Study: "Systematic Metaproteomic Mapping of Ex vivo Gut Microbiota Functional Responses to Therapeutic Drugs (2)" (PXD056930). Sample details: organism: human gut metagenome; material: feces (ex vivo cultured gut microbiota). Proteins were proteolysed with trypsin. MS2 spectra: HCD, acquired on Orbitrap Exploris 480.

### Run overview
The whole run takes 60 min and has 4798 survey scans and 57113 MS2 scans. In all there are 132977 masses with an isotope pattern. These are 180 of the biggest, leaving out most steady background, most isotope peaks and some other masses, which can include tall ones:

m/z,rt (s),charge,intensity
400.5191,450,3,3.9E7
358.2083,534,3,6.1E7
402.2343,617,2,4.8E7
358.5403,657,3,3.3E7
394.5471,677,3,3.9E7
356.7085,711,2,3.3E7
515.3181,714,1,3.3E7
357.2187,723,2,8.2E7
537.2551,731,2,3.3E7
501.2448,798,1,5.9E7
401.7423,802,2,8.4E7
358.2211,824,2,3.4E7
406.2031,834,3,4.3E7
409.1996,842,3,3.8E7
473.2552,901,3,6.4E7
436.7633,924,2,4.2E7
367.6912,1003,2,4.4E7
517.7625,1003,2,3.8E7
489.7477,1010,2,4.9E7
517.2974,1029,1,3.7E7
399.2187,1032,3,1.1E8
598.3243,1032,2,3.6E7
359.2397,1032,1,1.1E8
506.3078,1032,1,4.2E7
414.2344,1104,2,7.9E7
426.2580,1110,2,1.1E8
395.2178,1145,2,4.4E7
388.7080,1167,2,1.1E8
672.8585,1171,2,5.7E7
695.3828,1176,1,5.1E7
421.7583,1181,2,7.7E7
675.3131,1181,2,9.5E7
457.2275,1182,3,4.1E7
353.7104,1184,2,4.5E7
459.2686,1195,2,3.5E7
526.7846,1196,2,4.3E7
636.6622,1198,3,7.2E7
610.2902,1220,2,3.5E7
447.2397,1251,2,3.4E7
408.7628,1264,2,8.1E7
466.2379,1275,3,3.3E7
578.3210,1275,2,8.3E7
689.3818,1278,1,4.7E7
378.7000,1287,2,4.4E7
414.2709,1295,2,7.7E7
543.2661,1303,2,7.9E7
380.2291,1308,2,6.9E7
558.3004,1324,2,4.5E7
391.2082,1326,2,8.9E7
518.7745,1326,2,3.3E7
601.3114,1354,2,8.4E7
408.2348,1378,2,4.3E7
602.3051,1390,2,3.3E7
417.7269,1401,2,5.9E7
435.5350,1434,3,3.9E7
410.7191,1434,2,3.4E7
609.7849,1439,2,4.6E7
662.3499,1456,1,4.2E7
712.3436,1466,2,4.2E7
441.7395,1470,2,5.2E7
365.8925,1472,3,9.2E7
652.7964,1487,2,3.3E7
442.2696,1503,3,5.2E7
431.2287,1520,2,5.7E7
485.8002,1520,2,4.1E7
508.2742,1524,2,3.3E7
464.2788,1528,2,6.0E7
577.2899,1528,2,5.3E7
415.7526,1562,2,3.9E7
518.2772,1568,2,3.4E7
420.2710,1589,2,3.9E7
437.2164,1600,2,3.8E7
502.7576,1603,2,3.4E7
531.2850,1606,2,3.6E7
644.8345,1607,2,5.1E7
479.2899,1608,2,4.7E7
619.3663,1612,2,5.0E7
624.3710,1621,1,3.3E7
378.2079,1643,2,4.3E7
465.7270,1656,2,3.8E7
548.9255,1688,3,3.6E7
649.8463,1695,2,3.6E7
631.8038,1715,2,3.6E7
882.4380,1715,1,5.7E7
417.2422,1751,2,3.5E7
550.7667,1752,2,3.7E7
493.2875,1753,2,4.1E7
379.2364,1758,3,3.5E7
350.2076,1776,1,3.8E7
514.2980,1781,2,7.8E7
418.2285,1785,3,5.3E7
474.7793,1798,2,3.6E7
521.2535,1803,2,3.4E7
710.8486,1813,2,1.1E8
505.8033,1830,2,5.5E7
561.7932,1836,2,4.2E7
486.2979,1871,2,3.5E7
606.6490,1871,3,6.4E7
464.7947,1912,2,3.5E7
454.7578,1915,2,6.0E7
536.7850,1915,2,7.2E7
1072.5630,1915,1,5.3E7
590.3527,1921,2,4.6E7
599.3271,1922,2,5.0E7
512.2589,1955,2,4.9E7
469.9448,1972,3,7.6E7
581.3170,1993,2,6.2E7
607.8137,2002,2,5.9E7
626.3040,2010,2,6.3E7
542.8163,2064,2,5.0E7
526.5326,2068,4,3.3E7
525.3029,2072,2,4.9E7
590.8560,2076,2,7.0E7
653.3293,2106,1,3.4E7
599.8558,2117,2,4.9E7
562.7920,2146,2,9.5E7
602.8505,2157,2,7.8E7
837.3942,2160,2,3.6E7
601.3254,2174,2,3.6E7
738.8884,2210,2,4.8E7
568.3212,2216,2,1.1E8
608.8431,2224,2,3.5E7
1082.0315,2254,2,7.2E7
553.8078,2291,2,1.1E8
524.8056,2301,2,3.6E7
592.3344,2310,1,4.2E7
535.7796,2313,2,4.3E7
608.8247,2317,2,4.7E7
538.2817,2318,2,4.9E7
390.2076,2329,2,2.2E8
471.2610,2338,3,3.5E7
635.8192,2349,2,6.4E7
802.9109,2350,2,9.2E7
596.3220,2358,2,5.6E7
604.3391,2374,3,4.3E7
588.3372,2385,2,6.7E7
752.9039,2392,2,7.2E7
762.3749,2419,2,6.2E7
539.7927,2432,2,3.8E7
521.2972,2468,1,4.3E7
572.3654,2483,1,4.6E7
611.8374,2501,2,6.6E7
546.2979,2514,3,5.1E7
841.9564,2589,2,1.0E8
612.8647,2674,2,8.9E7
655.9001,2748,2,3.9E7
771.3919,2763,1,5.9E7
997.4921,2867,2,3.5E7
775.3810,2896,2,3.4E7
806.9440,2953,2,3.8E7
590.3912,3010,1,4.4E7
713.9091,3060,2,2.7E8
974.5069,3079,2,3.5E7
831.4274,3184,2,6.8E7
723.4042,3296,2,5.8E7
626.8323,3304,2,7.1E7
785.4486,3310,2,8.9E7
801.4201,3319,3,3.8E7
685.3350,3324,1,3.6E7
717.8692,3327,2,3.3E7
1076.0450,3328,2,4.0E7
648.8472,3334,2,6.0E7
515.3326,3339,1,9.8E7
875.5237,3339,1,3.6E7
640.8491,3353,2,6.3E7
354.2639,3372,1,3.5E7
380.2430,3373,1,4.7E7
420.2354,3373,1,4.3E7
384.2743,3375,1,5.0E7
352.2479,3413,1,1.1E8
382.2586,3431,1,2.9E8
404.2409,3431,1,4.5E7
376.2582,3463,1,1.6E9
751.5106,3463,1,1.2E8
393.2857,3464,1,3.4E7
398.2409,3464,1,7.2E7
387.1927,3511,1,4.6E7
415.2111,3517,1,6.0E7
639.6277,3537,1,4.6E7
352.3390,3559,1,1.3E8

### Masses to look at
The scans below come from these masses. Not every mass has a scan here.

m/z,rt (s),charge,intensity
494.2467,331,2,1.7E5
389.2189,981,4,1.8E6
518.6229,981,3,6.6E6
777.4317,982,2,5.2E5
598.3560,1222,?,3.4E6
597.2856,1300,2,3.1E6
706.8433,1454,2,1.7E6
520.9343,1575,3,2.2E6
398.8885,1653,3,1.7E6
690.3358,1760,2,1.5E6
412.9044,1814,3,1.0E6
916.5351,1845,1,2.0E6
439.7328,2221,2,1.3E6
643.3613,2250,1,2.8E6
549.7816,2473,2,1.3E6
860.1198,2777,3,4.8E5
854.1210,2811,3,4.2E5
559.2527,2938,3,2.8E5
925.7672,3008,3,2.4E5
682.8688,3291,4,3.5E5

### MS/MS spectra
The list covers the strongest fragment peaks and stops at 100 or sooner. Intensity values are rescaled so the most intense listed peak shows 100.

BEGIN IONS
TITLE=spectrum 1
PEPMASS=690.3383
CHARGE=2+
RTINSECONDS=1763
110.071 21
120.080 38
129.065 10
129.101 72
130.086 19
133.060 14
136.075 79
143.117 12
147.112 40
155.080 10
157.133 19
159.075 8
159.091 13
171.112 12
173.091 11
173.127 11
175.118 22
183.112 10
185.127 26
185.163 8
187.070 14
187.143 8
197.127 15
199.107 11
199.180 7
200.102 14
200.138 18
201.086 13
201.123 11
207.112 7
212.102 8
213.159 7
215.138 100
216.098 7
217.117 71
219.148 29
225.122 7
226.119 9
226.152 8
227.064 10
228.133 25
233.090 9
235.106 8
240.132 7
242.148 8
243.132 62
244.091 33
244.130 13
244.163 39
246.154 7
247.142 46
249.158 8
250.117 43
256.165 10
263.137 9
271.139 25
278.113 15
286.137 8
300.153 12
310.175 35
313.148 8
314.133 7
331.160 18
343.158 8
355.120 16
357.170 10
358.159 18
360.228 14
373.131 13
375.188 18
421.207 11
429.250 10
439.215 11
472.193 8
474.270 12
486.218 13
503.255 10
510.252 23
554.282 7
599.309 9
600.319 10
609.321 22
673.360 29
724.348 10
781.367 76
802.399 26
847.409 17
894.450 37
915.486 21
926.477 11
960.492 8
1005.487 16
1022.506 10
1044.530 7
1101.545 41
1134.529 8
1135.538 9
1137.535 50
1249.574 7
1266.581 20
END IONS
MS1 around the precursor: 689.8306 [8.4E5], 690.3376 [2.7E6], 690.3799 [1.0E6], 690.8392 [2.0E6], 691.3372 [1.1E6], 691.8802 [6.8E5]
Interpretation: NYGELEGLQEAR via the M+1 peak
Confidence: 95%
Fragment ions: y1 (175.118) | y2 (246.154) | y4 (503.255) | y6 (673.360) | y7 (802.399) | y8 (915.486) | y9 (1044.530) | y10 (1101.545) | b2 (278.113) | y5-NH3 (599.309) | a2 (250.117) | imm(Y) (136.075)

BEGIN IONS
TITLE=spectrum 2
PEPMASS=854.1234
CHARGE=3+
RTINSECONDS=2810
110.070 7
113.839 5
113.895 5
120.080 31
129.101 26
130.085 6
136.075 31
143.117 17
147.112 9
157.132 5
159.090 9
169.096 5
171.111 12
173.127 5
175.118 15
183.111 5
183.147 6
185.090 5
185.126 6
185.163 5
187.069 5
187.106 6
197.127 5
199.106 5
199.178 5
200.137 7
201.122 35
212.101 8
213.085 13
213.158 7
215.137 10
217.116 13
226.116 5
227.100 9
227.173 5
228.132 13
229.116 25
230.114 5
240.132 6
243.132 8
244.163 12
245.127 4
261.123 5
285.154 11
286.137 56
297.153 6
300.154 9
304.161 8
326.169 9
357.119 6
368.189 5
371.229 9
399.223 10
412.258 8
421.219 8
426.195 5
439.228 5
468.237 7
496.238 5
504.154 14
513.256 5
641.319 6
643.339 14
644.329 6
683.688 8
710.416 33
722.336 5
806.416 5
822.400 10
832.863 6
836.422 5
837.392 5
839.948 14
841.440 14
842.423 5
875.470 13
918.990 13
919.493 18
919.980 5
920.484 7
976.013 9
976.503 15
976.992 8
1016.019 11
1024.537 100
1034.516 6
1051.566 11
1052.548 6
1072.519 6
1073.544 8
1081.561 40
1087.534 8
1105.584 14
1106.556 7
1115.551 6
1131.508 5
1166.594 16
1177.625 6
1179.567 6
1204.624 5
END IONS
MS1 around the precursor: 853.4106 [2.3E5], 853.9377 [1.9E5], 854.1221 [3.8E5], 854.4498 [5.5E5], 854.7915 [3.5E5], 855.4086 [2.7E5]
Interpretation: DLGLNPNSAGSDIRVPLPPLTEER
Confidence: 90%
Fragment ions: y1 (175.118) | y2 (304.161) | y7 (841.440) | y7^2+ (421.219) | y9 (1051.566) | y12^2+ (710.416) | y15^2+ (839.948) | y16^2+ (875.470) | y17^2+ (918.990) | y18^2+ (976.013) | y19^2+ (1024.537) | y20^2+ (1081.561) | y22^2+ (1166.594) | b2 (229.116) | b3 (286.137) | b4 (399.223) | b5 (513.256) | y19-NH3^2+ (1016.019) | b5-NH3 (496.238) | a2 (201.122) | a4 (371.229) | GLN internal (285.154) | LNPN internal (439.228) | y17^2+ 13C (919.493)

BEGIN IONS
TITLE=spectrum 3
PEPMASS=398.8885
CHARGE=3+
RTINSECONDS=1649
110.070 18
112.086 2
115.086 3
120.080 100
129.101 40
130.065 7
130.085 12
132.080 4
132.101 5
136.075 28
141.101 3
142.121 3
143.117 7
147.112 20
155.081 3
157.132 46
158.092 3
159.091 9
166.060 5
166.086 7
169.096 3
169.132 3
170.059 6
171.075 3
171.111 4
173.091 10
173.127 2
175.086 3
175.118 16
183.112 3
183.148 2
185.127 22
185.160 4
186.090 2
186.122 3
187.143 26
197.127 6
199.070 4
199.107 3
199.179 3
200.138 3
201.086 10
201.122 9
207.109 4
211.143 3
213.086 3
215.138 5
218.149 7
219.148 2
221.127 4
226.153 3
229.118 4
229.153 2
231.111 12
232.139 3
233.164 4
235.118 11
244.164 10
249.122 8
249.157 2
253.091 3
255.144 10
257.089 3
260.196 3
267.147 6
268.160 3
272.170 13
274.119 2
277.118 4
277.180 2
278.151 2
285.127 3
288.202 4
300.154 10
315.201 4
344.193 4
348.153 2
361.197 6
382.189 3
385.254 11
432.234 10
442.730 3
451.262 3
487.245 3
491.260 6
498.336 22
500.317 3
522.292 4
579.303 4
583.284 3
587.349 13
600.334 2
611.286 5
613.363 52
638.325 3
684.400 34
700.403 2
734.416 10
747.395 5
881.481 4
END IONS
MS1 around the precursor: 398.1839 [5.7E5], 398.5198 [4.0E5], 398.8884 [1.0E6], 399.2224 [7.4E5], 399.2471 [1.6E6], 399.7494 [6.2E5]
Interpretation: LEAFFSGKAPK
Confidence: 98%
Fragment ions: y1 (147.112) | y2 (244.164) | y3 (315.201) | y5 (500.317) | y6 (587.349) | y7 (734.416) | y8 (881.481) | y1-H2O (129.101) | y1-NH3 (130.085) | y2-H2O (226.153) | a2 (215.138) | SGKA internal (344.193) | EAF internal (348.153) | imm(F) (120.080)

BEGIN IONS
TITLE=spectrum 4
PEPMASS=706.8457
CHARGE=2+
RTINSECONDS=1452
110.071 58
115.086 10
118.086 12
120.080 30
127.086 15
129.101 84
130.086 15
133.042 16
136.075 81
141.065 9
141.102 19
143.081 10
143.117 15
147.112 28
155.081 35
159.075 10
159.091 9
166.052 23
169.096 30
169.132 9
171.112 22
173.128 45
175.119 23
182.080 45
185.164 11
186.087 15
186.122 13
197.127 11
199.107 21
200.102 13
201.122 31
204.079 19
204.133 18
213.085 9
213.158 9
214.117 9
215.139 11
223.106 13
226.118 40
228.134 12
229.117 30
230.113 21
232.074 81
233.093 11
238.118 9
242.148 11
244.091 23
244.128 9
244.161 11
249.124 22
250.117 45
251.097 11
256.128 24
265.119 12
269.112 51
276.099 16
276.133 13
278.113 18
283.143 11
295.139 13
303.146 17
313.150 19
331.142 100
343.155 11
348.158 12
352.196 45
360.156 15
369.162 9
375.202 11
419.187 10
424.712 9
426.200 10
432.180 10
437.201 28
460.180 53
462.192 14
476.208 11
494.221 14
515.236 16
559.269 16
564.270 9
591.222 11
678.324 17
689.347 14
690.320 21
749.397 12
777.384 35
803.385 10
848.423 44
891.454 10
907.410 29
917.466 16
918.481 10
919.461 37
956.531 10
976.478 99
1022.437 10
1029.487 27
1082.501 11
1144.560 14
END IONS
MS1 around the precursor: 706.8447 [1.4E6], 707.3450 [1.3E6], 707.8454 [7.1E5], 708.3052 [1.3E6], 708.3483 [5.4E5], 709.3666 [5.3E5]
Interpretation: TLHPDNVAAGPASY
Confidence: 99%
Fragment ions: y1 (182.080) | y2 (269.112) | y4 (437.201) | y5 (494.221) | b2 (215.139) | b3 (352.196) | b5 (564.270) | b7 (777.384) | b8 (848.423) | b8^2+ (424.712) | b9 (919.461) | b10 (976.478) | b12 (1144.560) | y4-H2O (419.187) | y5-H2O (476.208) | b2-H2O (197.127) | AAG internal (200.102) | AGP internal (226.118) | PAS-H2O internal (238.118) | VAA internal (242.148) | PAS internal (256.128) | GPAS internal (313.150) | PDNV internal (426.200) | imm(H) (110.071) | imm(Y) (136.075)

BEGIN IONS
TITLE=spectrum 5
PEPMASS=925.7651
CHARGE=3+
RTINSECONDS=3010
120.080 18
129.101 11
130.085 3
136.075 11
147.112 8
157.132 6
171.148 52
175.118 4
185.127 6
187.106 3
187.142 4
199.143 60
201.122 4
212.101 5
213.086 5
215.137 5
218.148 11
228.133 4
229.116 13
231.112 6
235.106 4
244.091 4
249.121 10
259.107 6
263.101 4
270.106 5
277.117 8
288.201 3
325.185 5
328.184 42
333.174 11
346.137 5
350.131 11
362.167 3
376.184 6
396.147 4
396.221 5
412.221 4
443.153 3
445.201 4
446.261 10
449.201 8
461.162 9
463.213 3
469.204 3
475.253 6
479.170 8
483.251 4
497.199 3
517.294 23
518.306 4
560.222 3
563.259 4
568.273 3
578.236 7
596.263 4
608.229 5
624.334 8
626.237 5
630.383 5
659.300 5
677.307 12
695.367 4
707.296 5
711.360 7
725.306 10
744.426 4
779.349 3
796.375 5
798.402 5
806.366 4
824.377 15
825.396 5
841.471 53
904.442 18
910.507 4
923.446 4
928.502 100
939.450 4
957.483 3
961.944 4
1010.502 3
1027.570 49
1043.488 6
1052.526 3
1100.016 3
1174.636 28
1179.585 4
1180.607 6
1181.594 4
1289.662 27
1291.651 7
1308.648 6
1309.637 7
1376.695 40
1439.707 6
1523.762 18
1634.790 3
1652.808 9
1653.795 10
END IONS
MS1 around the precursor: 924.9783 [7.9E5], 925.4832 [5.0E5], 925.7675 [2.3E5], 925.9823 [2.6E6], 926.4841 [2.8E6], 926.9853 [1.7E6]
Interpretation: SGPDGYIYDPDGVSGDKIDYMLELR
Confidence: 85%
Fragment ions: y1 (175.118) | y2 (288.201) | y7 (939.450) | y8 (1052.526) | y12 (1439.707) | y14^2+ (798.402) | y16^2+ (904.442) | y17^2+ (961.944) | y18^2+ (1043.488) | y19^2+ (1100.016) | y12-H2O^2+ (711.360) | b5-H2O (396.147) | imm(Y) (136.075)

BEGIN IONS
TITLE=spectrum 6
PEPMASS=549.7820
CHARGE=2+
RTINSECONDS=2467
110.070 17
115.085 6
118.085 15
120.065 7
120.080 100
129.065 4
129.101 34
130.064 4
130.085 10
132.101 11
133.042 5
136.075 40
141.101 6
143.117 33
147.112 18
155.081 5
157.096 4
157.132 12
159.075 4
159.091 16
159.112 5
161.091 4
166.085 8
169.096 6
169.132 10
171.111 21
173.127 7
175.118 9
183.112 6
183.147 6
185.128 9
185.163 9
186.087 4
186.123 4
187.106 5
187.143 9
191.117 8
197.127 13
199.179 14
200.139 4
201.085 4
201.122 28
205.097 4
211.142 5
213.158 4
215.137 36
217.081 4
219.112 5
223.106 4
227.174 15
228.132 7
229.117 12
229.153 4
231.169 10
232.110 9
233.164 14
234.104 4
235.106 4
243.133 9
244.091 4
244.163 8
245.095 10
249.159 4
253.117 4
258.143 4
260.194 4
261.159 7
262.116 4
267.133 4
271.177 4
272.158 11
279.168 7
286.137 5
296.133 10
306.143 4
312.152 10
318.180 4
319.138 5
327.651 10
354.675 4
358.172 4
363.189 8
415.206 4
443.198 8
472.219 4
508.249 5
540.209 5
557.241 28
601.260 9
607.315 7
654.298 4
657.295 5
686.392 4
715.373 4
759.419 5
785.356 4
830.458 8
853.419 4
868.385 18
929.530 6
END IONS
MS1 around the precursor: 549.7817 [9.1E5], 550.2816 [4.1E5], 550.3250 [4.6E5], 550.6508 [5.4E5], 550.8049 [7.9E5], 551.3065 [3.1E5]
Interpretation: GTHFNPVDLV
Confidence: 85%
Fragment ions: y1 (118.085) | y2 (231.169) | b2 (159.075) | b3 (296.133) | b4 (443.198) | b5 (557.241) | b6 (654.298) | b6^2+ (327.651) | b8 (868.385) | y2-H2O (213.158) | b5-NH3 (540.209) | b6-NH3^2+ (319.138) | a4 (415.206) | PVD internal (312.152) | imm(H) (110.070) | imm(F) (120.080)

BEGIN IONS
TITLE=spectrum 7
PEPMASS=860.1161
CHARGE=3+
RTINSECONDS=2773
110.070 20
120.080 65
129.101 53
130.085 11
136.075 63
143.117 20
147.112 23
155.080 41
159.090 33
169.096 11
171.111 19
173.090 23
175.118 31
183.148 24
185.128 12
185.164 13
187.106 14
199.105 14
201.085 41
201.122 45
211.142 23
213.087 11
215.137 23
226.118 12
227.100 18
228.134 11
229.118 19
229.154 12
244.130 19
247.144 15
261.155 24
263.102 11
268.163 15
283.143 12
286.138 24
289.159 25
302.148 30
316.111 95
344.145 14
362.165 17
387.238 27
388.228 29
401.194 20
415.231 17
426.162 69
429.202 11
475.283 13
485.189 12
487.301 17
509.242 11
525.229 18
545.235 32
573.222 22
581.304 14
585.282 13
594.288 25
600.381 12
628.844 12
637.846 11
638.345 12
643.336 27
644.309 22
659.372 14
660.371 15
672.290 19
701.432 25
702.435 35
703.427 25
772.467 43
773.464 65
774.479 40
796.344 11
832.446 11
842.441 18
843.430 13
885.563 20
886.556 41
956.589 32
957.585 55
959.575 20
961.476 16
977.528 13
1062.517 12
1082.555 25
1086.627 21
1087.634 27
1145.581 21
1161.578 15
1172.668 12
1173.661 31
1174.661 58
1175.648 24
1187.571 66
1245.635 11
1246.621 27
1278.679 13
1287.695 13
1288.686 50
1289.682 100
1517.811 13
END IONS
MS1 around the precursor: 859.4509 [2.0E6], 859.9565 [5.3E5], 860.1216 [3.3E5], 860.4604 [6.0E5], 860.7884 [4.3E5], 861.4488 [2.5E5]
Interpretation: LPGFPIVLHGSSSVPEEEVETINK
Confidence: 90%
Fragment ions: y1 (147.112) | y2 (261.155) | y4 (475.283) | y7 (832.446) | y8 (961.476) | y10 (1187.571) | y10^2+ (594.288) | y20^2+ (1082.555) | b2 (211.142) | b3 (268.163) | b4 (415.231) | y1-H2O (129.101) | y1-NH3 (130.085) | y2-NH3 (244.130) | y10-H2O^2+ (585.282) | b13-H2O^2+ (637.846) | a2 (183.148) | a4 (387.238) | imm(H) (110.070) | imm(F) (120.080) | b13-H2O^2+ 13C (638.345)

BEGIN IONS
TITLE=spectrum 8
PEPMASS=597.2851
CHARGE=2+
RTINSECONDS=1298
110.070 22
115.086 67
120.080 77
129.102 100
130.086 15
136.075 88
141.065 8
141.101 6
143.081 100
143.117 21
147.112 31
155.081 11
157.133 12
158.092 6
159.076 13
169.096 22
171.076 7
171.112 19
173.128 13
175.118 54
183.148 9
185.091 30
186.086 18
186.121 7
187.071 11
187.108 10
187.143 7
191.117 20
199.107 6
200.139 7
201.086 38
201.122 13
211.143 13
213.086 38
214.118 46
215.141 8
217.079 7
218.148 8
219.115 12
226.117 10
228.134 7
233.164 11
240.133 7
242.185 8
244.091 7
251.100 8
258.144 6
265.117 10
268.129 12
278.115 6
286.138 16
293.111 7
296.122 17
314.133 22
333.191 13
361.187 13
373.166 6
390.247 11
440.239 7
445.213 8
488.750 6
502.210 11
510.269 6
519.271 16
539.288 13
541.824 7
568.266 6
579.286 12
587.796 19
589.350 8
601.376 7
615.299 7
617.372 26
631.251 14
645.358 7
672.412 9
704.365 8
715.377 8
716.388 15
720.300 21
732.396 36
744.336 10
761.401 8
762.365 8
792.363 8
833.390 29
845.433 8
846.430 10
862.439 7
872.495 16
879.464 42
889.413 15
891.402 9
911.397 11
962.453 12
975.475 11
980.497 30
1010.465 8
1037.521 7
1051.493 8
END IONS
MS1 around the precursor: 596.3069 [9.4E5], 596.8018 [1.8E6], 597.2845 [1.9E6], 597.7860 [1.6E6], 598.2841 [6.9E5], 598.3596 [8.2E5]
Interpretation: no confident match

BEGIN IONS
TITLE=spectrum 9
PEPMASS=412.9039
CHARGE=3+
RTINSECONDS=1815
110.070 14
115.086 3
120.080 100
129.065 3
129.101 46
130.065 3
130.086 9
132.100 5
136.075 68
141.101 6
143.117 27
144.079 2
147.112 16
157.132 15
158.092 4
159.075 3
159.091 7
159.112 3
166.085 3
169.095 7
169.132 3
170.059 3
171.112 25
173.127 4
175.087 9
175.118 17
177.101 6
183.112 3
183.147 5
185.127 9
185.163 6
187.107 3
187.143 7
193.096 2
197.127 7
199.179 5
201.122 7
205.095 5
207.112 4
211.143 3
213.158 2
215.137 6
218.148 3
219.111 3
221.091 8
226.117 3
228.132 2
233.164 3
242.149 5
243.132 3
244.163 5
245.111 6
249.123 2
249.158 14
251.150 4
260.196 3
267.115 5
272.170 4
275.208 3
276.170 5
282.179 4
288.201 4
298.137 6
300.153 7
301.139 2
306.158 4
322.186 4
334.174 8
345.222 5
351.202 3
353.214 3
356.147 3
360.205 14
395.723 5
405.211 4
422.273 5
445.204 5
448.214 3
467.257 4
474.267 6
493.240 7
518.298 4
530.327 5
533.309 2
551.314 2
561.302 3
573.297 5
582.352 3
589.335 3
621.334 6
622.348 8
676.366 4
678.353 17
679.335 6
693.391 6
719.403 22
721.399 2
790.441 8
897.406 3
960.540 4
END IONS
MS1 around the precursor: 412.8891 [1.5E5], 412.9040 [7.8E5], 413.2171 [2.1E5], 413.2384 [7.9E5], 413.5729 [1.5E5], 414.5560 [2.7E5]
Interpretation: IYGLAPAEFKK
Confidence: 99%
Fragment ions: y1 (147.112) | y2 (275.208) | y3 (422.273) | y4 (551.314) | y5 (622.348) | y6 (719.403) | y6^2+ (360.205) | y7 (790.441) | y7^2+ (395.723) | y9 (960.540) | b3 (334.174) | b5 (518.298) | y1-H2O (129.101) | y1-NH3 (130.086) | y4-H2O (533.309) | y6-H2O^2+ (351.202) | a2 (249.158) | GLA internal (242.149) | LAP internal (282.179) | PAE internal (298.137) | LAPA internal (353.214) | EFK internal (405.211) | PAEF internal (445.204) | PAEFK internal (573.297) | imm(F) (120.080) | imm(Y) (136.075)

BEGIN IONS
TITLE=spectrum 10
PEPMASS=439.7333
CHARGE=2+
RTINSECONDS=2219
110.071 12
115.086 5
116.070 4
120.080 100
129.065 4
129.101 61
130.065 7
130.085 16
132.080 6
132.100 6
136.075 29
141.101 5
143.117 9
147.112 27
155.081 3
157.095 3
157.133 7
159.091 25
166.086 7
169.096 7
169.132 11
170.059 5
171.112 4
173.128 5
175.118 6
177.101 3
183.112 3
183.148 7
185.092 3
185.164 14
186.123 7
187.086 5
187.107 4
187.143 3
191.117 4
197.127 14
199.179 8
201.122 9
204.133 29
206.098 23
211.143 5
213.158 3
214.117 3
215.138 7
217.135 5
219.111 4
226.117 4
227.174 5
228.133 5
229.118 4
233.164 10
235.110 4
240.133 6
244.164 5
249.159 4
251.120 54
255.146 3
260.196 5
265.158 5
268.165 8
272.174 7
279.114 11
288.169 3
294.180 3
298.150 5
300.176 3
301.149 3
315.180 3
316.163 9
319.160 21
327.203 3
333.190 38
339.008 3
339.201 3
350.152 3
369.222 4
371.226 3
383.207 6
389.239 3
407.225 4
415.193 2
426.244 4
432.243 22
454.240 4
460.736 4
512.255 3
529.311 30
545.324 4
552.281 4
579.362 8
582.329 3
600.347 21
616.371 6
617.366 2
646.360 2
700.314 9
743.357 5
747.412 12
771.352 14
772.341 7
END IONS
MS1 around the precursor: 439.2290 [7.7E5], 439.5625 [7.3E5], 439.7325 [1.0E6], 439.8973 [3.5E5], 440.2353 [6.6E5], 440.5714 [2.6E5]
Interpretation: MFAPVWK
Confidence: 55%
Fragment ions: y1 (147.112) | y2 (333.190) | y4 (529.311) | y4^2+ (265.158) | y5 (600.347) | y6 (747.412) | b2 (279.114) | b3 (350.152) | y1-H2O (129.101) | y1-NH3 (130.085) | y2-H2O (315.180) | y2-NH3 (316.163) | a2 (251.120) | APV internal (268.165) | PVW internal (383.207) | APVW internal (454.240) | imm(F) (120.080) | imm(W) (159.091)

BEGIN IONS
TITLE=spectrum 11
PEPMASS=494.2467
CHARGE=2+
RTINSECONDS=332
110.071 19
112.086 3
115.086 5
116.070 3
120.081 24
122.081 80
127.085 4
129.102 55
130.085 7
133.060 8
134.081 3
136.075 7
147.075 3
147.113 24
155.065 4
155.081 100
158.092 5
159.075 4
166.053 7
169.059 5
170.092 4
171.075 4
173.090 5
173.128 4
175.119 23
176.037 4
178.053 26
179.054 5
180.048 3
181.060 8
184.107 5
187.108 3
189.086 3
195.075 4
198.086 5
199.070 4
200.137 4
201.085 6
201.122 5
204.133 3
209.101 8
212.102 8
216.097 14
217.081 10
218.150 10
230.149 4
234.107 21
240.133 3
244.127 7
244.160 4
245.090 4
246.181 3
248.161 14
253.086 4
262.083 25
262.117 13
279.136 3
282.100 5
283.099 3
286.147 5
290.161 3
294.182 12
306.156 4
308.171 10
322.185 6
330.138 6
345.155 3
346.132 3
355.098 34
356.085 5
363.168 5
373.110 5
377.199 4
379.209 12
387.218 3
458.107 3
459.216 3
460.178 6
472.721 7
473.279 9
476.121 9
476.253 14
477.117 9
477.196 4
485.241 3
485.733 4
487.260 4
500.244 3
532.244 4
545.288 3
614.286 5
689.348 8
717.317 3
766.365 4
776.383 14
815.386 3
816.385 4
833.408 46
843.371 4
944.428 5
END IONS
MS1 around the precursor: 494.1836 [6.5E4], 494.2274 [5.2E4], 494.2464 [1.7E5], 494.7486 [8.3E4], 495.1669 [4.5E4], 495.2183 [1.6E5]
Interpretation: no confident match

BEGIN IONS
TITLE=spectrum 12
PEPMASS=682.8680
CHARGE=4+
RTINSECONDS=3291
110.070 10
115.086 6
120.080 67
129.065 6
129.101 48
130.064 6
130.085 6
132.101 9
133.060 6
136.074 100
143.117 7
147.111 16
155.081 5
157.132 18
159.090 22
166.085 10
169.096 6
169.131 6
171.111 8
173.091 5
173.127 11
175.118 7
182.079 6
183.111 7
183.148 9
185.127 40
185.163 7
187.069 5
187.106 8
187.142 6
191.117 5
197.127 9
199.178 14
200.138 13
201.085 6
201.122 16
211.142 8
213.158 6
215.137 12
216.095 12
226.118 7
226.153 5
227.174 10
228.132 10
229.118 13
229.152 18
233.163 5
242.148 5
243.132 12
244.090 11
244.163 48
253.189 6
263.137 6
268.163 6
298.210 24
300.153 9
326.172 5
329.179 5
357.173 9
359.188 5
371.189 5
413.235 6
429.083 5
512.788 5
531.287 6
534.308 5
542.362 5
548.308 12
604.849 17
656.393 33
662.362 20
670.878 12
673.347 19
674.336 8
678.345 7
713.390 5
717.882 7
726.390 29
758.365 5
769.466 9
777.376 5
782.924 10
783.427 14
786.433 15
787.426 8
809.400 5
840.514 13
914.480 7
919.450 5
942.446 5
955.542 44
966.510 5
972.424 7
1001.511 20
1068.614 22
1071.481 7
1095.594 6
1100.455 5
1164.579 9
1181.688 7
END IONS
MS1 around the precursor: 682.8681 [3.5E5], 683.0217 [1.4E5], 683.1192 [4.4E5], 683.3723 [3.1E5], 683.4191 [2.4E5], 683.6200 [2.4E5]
Interpretation: KATLKPEGQAALDQLYSQLSNLDPK
Confidence: 99%
Fragment ions: y1 (147.111) | y2 (244.163) | y3 (359.188) | y6 (673.347) | y7 (786.433) | y8 (914.480) | y9 (1001.511) | y10 (1164.579) | b2 (200.138) | b5 (542.362) | b10^2+ (512.788) | b11 (1095.594) | b11^2+ (548.308) | b12^2+ (604.849) | b13^2+ (662.362) | b14^2+ (726.390) | b15^2+ (782.924) | y1-H2O (129.101) | y1-NH3 (130.085) | y2-H2O (226.153) | b2-NH3 (183.111) | b14-NH3^2+ (717.882) | ALD internal (300.153) | SQL internal (329.179) | LDQ internal (357.173) | AALD internal (371.189) | imm(Y) (136.074) | b15^2+ 13C (783.427)

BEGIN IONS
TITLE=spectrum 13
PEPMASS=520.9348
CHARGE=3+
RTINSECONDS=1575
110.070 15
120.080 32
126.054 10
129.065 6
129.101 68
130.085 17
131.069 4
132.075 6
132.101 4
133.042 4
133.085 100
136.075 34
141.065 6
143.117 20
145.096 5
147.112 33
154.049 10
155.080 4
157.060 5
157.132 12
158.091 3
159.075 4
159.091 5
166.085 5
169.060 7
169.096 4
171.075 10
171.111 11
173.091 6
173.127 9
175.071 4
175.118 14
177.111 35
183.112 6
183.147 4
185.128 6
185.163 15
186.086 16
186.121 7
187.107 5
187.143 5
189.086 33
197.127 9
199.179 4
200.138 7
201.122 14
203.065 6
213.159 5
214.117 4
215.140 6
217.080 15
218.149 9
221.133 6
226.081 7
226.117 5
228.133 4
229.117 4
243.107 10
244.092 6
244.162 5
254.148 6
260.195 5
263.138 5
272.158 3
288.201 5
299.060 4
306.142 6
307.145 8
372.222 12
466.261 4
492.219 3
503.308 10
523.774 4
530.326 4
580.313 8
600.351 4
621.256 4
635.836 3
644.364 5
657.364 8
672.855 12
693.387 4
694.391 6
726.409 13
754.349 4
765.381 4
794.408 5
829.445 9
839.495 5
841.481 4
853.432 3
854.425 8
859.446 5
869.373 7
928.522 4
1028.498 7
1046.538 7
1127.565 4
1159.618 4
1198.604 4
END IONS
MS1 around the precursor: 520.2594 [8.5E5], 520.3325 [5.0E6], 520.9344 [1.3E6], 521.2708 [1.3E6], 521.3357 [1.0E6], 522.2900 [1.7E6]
Interpretation: SEGQIDTLRDEVAK
Confidence: 90%
Fragment ions: y1 (147.112) | y2 (218.149) | y8^2+ (466.261) | y9 (1046.538) | y9^2+ (523.774) | y10 (1159.618) | y10^2+ (580.313) | y12^2+ (672.855) | b2 (217.080) | y1-H2O (129.101) | y1-NH3 (130.085) | y2-H2O (200.138) | y2-NH3 (201.122) | y11-NH3^2+ (635.836) | a2 (189.086)

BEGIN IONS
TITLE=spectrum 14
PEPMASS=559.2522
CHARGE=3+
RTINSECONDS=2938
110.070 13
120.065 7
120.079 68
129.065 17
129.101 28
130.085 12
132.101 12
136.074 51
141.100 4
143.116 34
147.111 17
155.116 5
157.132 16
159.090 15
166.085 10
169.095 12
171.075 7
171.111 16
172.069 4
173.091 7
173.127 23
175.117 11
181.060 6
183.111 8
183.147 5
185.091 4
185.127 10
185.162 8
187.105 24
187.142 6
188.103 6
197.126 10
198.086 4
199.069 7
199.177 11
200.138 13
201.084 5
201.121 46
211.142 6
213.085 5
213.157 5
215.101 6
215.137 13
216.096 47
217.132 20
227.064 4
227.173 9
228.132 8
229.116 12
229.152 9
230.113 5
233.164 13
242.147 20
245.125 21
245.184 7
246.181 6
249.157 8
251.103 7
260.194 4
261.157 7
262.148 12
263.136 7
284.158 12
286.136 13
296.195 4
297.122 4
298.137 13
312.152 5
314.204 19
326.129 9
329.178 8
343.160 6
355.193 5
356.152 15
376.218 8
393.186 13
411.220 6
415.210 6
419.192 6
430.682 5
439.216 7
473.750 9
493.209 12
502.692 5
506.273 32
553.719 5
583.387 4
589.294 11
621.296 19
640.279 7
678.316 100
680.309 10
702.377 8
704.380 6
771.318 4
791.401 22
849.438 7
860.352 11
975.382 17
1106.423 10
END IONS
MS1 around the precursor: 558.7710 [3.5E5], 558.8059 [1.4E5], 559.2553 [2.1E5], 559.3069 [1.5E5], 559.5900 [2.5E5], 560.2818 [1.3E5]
Interpretation: TNLAGLMDGYFHHEA
Confidence: 99%
Fragment ions: y3 (356.152) | y4 (493.209) | y5 (640.279) | y7 (860.352) | y7^2+ (430.682) | y8 (975.382) | y9 (1106.423) | y9^2+ (553.719) | b2 (216.096) | b3 (329.178) | y2-H2O (201.084) | b2-H2O (198.086) | b2-NH3 (199.069) | b3-NH3 (312.152) | a2 (188.103) | LAG internal (242.147) | imm(H) (110.070) | imm(F) (120.079) | imm(Y) (136.074)

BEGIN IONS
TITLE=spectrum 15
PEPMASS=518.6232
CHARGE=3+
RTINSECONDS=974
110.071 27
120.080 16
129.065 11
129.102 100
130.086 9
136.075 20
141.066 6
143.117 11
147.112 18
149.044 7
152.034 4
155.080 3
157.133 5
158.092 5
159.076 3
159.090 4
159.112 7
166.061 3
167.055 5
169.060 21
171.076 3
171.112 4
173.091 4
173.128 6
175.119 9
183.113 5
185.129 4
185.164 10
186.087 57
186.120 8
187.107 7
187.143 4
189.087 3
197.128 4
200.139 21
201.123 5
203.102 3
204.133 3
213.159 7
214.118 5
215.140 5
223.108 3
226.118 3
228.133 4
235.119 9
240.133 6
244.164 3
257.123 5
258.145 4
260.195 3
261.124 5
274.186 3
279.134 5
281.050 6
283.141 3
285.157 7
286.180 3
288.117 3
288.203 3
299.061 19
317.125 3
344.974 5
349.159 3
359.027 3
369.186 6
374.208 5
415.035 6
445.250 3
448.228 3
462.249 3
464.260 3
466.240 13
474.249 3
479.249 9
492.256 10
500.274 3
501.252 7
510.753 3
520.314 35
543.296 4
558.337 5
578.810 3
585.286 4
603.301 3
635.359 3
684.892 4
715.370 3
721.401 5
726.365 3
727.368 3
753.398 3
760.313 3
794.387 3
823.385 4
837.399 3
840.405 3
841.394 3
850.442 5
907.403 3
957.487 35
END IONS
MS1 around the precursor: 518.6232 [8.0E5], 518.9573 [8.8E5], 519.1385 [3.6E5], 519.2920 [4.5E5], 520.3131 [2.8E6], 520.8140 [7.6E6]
Interpretation: GQVLAKPGTVHPHNV
Confidence: 99%
Fragment ions: y3 (369.186) | y4 (466.240) | y5 (603.301) | y9 (957.487) | y9^2+ (479.249) | y10^2+ (543.296) | y11^2+ (578.810) | y12^2+ (635.359) | y13^2+ (684.892) | b2 (186.087) | b3 (285.157) | y2-H2O (214.118) | y4-H2O (448.228) | b2-NH3 (169.060) | a2 (158.092) | GTV-H2O internal (240.133) | GTV internal (258.145) | PHN internal (349.159) | PGTVH internal (492.256) | imm(H) (110.071)

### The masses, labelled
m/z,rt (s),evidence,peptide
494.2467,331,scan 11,unknown
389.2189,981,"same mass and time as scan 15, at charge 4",GQVLAKPGTVHPHNV
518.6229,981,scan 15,GQVLAKPGTVHPHNV
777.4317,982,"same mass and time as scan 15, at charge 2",GQVLAKPGTVHPHNV
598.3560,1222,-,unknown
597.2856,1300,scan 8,unknown
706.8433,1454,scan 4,TLHPDNVAAGPASY
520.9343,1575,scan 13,SEGQIDTLRDEVAK
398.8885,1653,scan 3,LEAFFSGKAPK
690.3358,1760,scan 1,NYGELEGLQEAR via the M+1 peak
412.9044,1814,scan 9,IYGLAPAEFKK
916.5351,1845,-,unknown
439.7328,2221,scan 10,MFAPVWK (uncertain)
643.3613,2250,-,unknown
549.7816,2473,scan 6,GTHFNPVDLV
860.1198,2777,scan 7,LPGFPIVLHGSSSVPEEEVETINK
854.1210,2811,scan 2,DLGLNPNSAGSDIRVPLPPLTEER
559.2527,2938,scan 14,TNLAGLMDGYFHHEA
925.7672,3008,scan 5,SGPDGYIYDPDGVSGDKIDYMLELR
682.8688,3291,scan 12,KATLKPEGQAALDQLYSQLSNLDPK